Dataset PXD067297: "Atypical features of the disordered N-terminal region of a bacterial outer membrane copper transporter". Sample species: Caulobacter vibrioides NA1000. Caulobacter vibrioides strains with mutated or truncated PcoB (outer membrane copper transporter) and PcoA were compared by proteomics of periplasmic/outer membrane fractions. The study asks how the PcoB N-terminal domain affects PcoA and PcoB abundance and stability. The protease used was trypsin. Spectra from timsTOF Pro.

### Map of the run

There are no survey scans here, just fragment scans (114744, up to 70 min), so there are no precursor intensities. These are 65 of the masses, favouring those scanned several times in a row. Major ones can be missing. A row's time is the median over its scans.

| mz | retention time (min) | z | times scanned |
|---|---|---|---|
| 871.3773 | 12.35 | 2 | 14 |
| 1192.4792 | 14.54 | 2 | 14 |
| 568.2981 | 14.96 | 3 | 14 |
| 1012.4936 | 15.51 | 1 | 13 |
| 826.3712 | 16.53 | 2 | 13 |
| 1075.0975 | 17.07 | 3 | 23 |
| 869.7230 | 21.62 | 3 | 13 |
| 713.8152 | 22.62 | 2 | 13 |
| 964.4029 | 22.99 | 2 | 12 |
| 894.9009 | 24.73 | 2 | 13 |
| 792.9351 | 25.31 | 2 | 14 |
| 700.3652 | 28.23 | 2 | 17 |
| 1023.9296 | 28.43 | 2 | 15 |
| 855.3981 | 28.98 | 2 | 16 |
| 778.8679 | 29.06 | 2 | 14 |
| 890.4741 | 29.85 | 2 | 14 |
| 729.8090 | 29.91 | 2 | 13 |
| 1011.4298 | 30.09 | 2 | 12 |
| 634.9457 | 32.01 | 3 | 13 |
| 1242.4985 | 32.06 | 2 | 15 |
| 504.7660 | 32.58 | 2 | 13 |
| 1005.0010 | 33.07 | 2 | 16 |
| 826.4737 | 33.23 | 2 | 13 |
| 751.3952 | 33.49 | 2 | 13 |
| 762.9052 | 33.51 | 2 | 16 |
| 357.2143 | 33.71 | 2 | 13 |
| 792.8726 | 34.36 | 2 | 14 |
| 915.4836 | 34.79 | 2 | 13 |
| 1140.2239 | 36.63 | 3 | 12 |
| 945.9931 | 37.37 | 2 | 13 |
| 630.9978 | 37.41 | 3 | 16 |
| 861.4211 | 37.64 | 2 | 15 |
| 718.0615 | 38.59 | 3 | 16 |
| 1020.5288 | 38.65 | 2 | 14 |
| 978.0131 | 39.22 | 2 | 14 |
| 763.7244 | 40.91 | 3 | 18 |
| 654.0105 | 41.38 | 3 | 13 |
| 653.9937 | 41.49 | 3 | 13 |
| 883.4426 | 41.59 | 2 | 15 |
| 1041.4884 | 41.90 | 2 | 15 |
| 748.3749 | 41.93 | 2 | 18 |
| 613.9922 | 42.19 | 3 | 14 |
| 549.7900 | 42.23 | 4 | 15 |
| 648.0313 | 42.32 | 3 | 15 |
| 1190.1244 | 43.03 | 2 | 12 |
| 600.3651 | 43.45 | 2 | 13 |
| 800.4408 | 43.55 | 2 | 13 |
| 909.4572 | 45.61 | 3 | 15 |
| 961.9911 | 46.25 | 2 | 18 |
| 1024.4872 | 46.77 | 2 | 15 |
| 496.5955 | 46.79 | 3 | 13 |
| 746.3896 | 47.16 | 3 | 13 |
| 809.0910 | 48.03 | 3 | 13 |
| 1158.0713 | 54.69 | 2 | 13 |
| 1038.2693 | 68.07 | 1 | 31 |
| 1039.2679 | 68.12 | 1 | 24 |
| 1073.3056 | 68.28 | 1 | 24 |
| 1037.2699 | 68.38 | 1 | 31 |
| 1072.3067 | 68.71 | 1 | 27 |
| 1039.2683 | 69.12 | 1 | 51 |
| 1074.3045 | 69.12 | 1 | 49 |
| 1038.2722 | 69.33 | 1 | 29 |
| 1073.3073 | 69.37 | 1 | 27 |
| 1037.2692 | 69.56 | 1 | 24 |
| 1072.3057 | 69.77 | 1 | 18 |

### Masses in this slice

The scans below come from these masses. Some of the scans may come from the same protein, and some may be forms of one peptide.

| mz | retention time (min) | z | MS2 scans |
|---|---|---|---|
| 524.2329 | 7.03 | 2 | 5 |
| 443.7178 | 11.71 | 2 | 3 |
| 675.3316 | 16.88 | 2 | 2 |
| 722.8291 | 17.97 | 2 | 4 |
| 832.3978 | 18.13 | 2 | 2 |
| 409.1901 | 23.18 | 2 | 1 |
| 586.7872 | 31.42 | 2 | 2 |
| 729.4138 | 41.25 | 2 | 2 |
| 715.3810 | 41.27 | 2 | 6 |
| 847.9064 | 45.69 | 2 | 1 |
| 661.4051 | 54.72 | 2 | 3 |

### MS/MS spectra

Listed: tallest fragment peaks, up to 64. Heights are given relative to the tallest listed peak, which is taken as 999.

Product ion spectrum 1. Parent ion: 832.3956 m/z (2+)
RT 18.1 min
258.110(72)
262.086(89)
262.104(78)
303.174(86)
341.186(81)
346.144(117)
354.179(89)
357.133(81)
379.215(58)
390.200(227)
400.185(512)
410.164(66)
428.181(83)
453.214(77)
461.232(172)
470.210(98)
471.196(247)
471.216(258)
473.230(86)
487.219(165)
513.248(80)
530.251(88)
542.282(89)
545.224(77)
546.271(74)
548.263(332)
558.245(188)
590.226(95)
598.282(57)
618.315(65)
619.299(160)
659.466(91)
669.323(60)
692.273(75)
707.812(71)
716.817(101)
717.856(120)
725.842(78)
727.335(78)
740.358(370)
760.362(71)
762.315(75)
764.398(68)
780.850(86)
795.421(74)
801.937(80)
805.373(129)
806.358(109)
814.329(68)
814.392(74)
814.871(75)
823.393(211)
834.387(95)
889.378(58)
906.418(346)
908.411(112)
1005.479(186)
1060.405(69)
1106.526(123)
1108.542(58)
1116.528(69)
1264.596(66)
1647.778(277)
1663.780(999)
Matched peaks:
* 262.10 = y2 +DQ
* 390.20 = y3 +K
* 461.23 = y4 +A
* 548.26 = y5 +S
* 619.30 = y6 +A
* 805.37 = y8 +DA
* 906.42 = y9 +T
* 1005.48 = y10 +V
* 1106.53 = y11 +T
* 1264.60 = y13 +AS
* 725.84 = y15 2+ +AD
* 400.19 = b5
* 471.22 = b6 +A
* 558.25 = b7 +S
* 1116.53 = b13
* 530.25 = y5-H2O
* 889.38 = y9-NH3
* 716.82 = y15-H2O 2+
* 453.21 = b6-H2O
* 740.36 = b9-H2O
* 823.39 = precursor-H2O 2+
* 1663.78 = precursor
Interpretation: AAAADASTVTDAASAKDQ
Certainty: secure

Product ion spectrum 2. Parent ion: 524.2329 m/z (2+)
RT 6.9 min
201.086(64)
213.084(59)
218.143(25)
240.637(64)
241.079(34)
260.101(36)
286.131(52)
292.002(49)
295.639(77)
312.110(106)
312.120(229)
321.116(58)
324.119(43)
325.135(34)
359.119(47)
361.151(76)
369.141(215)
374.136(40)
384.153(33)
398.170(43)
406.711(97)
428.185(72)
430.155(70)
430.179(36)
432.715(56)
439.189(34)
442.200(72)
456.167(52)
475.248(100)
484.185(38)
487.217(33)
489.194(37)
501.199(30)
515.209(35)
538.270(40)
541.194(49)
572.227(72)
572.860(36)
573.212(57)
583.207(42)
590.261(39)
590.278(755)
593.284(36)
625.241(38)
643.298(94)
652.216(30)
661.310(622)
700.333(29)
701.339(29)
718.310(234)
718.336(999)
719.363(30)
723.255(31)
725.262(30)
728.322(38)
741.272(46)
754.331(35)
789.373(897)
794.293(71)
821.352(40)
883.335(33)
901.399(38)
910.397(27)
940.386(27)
Matched peaks:
* 475.25 = y5
* 590.28 = y6 +D
* 295.64 = y6 2+
* 661.31 = y7 +A
* 718.34 = y8 +G
* 789.37 = y9 +A
* 573.21 = b6
* 643.30 = y7-H2O
* 700.33 = y8-H2O
* 901.40 = y10-NH3
* 241.08 = b2-H2O
* 312.12 = b3-H2O
* 369.14 = b4-H2O
* 741.27 = b8-H2O
* 883.34 = b10-H2O
* 201.09 = internal-EA
* 359.12 = internal-GADD
Interpretation: EEAGADDAAAK
Certainty: secure

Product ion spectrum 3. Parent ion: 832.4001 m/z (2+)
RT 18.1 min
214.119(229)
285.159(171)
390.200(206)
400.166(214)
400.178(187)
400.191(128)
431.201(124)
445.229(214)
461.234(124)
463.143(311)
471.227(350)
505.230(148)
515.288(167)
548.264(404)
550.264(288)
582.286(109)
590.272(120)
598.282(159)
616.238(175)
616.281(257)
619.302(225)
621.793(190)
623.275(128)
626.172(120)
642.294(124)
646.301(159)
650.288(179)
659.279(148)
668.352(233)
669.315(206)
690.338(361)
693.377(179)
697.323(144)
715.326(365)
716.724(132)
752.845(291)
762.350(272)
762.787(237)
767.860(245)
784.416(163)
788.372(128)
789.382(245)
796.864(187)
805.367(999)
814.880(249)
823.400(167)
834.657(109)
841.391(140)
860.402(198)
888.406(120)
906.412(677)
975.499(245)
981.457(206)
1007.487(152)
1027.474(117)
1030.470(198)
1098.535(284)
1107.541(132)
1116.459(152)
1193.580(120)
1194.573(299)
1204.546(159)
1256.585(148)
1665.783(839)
Same precursor as scan 1 and at about the same time. Recurring here: that scan's b5, b6, y3, y4, y5, y6, y8 and y9.
Matched peaks:
* 390.20 = y3 +KDQ
* 461.23 = y4 +A
* 548.26 = y5 +S
* 619.30 = y6 +A
* 690.34 = y7 +A
* 805.37 = y8 +D
* 906.41 = y9 +T
* 1193.58 = y12 +STV
* 796.86 = y17 2+
* 214.12 = b3 +AAA
* 285.16 = b4 +A
* 400.18 = b5 +D
* 471.23 = b6 +A
* 888.41 = y9-H2O
* 752.85 = y16-NH3 2+
* 788.37 = y17-NH3 2+
* 841.39 = b10-H2O
* 1027.47 = b12-H2O
* 1256.59 = b15-H2O
* 823.40 = precursor-H2O 2+
Interpretation: AAAADASTVTDAASAKDQ
Certainty: probable

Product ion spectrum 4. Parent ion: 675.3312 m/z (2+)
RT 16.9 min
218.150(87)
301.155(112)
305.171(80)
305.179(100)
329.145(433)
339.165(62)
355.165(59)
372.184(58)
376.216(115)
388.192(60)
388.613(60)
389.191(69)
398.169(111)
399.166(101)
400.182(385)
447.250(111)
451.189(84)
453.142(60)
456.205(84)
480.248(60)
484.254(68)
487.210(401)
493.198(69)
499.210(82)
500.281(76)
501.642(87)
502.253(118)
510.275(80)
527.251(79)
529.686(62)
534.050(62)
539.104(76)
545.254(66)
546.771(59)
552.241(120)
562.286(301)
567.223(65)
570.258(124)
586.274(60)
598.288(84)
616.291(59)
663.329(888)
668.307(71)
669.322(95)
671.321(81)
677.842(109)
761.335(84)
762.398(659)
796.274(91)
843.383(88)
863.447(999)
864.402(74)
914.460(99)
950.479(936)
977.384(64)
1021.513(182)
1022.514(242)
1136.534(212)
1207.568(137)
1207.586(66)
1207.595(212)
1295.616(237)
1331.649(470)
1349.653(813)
Matched peaks:
* 218.15 = y2 +AK
* 305.18 = y3 +S
* 376.22 = y4 +A
* 447.25 = y5 +A
* 562.29 = y6 +D
* 663.33 = y7 +T
* 762.40 = y8 +V
* 863.45 = y9 +T
* 950.48 = y10 +S
* 1021.51 = y11 +A
* 1136.53 = y12 +D
* 1207.59 = y13 +A
* 329.15 = b4
* 400.18 = b5 +A
* 487.21 = b6 +S
* 545.25 = y6-NH3
* 502.25 = y11-H2O 2+
* 570.26 = b7-H2O
* 669.32 = b8-H2O
* 372.18 = a5
* 1349.65 = precursor
Interpretation: AAADASTVTDAASAK
Certainty: secure

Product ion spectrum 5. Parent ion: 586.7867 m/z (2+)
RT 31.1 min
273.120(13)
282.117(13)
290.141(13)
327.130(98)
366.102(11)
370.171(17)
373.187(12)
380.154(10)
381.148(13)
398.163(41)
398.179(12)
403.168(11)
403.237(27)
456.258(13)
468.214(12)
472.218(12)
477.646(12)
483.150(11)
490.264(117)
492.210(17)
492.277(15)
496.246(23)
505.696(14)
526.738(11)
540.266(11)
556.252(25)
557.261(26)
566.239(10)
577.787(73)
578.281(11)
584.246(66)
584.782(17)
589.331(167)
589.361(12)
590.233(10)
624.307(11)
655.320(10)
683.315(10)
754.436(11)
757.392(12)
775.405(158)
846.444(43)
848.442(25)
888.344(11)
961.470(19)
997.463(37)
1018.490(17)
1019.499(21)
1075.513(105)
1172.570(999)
Matched peaks:
* 290.14 = y2 +DR
* 403.24 = y3 +I
* 490.26 = y4 +S
* 589.33 = y5 +V
* 775.41 = y6 +W
* 846.44 = y7 +A
* 961.47 = y8 +D
* 1018.49 = y9 +G
* 1075.51 = y10 +G
* 327.13 = b4
* 398.16 = b5 +A
* 584.25 = b6 +W
* 683.32 = b7 +V
* 273.12 = y2-NH3
* 757.39 = y6-H2O
* 380.15 = b5-H2O
* 566.24 = b6-H2O
* 370.17 = a5
* 556.25 = a6
* 655.32 = a7
* 577.79 = precursor-H2O 2+
* 578.28 = precursor-NH3 2+
* 1172.57 = precursor
* 373.19 = internal-WVS
* 472.22 = internal-DAWV
* 1019.50 = y9 M+1
Interpretation: PGGDAWVSIDR
Certainty: secure

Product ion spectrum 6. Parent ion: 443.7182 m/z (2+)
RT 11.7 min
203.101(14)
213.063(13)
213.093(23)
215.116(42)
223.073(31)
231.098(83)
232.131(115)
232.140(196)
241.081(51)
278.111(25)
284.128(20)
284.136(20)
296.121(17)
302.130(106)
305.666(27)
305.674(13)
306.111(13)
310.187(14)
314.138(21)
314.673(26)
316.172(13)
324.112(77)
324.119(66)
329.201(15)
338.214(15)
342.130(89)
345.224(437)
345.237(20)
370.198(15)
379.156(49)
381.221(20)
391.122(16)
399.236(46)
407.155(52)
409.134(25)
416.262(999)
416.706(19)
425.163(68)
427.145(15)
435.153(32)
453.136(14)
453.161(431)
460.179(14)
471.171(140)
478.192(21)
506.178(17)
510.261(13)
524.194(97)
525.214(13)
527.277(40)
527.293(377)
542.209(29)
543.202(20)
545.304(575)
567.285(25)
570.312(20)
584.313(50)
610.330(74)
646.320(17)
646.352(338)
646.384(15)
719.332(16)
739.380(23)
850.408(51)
Matched peaks: none made
Interpretation: unknown

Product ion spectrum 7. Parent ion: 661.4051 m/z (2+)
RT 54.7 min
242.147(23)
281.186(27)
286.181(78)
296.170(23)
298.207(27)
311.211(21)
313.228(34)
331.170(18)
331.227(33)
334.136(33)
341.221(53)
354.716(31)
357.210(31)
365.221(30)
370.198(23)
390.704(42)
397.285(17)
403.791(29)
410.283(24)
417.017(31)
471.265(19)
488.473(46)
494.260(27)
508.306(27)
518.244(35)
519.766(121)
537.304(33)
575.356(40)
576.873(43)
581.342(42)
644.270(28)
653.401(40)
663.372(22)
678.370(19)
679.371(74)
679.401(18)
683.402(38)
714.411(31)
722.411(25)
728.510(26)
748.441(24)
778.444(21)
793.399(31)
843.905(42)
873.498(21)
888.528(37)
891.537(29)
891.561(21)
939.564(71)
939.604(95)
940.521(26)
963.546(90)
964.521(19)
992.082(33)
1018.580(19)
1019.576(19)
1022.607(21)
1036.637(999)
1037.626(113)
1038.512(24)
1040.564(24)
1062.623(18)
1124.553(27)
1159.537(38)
Matched peaks:
* 939.60 = y9
* 1036.64 = y10 +P
* 575.36 = y11 2+ +L
* 286.18 = b3 +ATL
* 365.22 = b4-H2O
Interpretation: ATLPPDLLAVLAK
Certainty: favoured

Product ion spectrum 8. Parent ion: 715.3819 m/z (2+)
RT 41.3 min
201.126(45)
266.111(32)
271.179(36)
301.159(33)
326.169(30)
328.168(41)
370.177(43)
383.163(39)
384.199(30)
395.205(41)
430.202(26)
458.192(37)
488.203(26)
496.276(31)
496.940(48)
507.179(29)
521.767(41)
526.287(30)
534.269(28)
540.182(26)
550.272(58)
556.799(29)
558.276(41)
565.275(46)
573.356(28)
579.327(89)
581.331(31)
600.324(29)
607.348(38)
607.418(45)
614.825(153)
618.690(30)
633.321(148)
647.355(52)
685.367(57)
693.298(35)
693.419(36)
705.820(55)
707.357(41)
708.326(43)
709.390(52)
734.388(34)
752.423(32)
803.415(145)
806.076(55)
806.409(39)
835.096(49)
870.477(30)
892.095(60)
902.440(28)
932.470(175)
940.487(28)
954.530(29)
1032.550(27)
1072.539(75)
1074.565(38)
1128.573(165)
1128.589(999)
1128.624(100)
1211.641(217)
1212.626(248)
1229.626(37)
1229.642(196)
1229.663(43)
Matched peaks:
* 633.32 = y5
* 932.47 = y8 +EAV
* 1128.59 = y10 +PV
* 1229.64 = y11 +T
* 201.13 = b2 +IS
* 271.18 = y2-NH3
* 1211.64 = y11-H2O
* 1212.63 = y11-NH3
* 326.17 = internal-PVE
* 496.28 = internal-PVEAV
Interpretation: ISTPVEAVTDELR
Certainty: probable

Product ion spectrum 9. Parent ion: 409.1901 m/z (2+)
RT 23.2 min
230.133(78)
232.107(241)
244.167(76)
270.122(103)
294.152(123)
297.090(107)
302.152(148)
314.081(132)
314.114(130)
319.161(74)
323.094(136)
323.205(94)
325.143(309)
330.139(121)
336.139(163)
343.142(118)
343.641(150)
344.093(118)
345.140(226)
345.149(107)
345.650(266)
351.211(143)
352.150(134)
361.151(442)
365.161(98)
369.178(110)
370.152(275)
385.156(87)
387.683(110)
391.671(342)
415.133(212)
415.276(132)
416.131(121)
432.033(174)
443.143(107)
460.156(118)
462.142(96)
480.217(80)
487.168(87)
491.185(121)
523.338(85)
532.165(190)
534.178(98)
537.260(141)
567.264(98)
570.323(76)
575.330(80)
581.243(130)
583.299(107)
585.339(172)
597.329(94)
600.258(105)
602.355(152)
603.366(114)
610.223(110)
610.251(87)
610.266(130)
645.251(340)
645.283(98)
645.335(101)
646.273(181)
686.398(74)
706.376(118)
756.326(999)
Matched peaks: none made
Interpretation: unknown

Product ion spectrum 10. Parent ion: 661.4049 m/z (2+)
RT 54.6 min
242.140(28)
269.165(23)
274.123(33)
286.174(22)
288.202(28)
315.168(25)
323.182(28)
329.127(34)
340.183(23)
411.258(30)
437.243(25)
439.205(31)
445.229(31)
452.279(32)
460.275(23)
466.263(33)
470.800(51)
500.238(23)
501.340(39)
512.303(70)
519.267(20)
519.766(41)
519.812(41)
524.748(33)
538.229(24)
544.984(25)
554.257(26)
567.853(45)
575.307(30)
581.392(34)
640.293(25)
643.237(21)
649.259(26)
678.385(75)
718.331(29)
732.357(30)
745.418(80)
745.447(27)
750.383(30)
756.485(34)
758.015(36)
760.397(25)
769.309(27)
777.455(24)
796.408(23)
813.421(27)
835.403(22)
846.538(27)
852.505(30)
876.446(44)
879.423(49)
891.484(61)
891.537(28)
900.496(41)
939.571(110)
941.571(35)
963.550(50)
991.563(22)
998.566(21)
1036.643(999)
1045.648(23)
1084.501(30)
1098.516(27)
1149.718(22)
Matched peaks:
* 501.34 = y5
* 939.57 = y9
* 1036.64 = y10 +P
* 1149.72 = y11 +L
* 286.17 = b3 +ATL
* 991.56 = b10
Interpretation: ATLPPDLLAVLAK
Certainty: probable

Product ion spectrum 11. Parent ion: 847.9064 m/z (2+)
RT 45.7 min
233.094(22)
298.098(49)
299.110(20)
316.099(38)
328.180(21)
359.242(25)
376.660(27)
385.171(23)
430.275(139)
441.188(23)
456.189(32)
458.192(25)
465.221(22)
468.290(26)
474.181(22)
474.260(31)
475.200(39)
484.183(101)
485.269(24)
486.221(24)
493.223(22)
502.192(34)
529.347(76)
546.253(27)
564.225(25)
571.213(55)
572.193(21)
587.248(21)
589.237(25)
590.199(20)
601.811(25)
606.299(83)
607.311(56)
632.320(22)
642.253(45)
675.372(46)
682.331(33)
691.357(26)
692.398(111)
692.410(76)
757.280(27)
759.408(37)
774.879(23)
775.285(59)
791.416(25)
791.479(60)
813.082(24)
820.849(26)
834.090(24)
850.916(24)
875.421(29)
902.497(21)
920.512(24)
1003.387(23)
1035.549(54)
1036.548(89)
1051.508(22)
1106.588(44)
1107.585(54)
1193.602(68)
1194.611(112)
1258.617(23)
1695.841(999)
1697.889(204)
Matched peaks:
* 359.24 = y3 +LAR
* 430.28 = y4 +A
* 529.35 = y5 +V
* 692.41 = y6 +Y
* 791.48 = y7 +V
* 920.51 = y8 +E
* 1035.55 = y9 +D
* 1106.59 = y10 +A
* 1193.60 = y11 +S
* 502.19 = b4
* 775.29 = b7 +SAD
* 1003.39 = b9 +EV
* 675.37 = y6-NH3
* 902.50 = y8-H2O
* 774.88 = y14-NH3 2+
* 298.10 = b3-H2O
* 484.18 = b4-H2O
* 571.21 = b5-H2O
* 642.25 = b6-H2O
* 757.28 = b7-H2O
* 1107.59 = y10 M+1
Interpretation: EGEWSADEVYVALAR
Certainty: secure

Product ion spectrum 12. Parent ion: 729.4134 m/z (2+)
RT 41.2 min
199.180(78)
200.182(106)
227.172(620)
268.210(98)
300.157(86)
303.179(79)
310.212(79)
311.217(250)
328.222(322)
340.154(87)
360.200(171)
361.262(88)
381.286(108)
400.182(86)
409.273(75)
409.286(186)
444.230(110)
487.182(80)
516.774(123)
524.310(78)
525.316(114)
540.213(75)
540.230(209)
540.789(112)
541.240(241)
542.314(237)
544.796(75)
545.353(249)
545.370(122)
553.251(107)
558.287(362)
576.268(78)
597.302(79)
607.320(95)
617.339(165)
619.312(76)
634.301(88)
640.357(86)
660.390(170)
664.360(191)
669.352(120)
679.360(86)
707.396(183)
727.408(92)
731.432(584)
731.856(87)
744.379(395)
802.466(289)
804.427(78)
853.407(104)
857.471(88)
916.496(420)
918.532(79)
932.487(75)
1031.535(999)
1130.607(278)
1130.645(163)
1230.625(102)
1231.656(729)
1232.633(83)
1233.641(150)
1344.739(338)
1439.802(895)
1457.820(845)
Matched peaks:
* 545.37 = y5
* 660.39 = y6 +D
* 731.43 = y7 +A
* 802.47 = y8 +A
* 916.50 = y9 +N
* 1031.54 = y10 +D
* 1130.61 = y11 +V
* 1231.66 = y12 +T
* 1344.74 = y13 +L
* 227.17 = b2 +IL
* 328.22 = b3 +T
* 542.31 = b5 +VD
* 727.41 = b7 +NA
* 607.32 = y12-H2O 2+
* 664.36 = y13-NH3 2+
* 310.21 = b3-H2O
* 409.29 = b4-H2O
* 524.31 = b5-H2O
* 199.18 = a2
* 1457.82 = precursor
* 300.16 = internal-ADL
* 400.18 = internal-VDNA
Interpretation: ILTVDNAADLATLK
Certainty: secure

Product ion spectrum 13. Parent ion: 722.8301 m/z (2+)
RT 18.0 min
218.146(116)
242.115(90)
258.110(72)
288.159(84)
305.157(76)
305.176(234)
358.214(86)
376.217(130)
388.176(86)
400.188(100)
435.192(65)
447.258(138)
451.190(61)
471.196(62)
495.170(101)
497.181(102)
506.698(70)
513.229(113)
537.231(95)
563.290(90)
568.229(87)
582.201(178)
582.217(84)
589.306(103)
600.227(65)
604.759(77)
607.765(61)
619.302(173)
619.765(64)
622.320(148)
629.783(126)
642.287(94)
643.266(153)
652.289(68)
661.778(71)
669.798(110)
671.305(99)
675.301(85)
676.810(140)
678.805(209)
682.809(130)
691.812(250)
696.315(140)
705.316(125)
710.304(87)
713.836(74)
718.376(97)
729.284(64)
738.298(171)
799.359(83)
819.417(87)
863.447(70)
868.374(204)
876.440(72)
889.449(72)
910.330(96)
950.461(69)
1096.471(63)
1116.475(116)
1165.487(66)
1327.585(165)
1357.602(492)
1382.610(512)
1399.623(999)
Matched peaks:
* 218.15 = y2 +AK
* 305.18 = y3 +S
* 376.22 = y4 +A
* 447.26 = y5 +A
* 863.45 = y9
* 950.46 = y10 +S
* 495.17 = b6
* 582.22 = b7 +S
* 288.16 = y3-NH3
* 358.21 = y4-H2O
* 607.77 = y13-NH3 2+
* 643.27 = y14-NH3 2+
* 678.81 = y15-NH3 2+
* 713.84 = precursor-H2O 2+
Interpretation: AAAADASTVTDAASAK with an aluminium ion in place of three protons (+23.958 Da) (unlocalised)
Certainty: uncertain

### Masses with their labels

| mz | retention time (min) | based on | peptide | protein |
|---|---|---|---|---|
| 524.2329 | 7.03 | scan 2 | EEAGADDAAAK | Lipoprotein (A0A0H3IXN5) |
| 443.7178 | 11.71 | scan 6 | unlabelled | - |
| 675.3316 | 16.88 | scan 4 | AAADASTVTDAASAK | Lipoprotein (A0A0H3IXN5) |
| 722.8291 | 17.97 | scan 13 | AAAADASTVTDAASAK with an aluminium ion in place of three protons (+23.958 Da); the site is not settled (only a guess) | Lipoprotein (A0A0H3IXN5), if the peptide is right |
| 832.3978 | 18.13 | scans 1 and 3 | AAAADASTVTDAASAKDQ | Lipoprotein (A0A0H3IXN5) |
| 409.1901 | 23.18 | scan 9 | unlabelled | - |
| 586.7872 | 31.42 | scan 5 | PGGDAWVSIDR | PepSY-associated transmembrane protein (A0A0H3CCE6) |
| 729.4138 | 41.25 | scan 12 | ILTVDNAADLATLK | def |
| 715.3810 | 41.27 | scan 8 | ISTPVEAVTDELR | def |
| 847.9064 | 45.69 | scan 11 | EGEWSADEVYVALAR | PepSY-associated transmembrane protein (A0A0H3CCE6) |
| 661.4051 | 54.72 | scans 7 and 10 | ATLPPDLLAVLAK | PepSY-associated transmembrane protein (A0A0H3CCE6) |

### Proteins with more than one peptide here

- Scans 1, 2, 3 and 4: 3 peptides of Lipoprotein (CCNA_03938, A0A0H3IXN5). These scans cover residues 28-56 of its 108 residues. Scan 13 may belong here too.
- Scans 5, 10 and 11: 3 peptides of PepSY-associated transmembrane protein (CCNA_03155, A0A0H3CCE6). These scans cover residues 59-71 and 100-125 of its 209 residues. Scan 7 may belong here too.
- Scans 8 and 12: 2 peptides of Peptide deformylase (def, B8GYE3). These scans cover residues 6-19 and 21-33 of its 173 residues.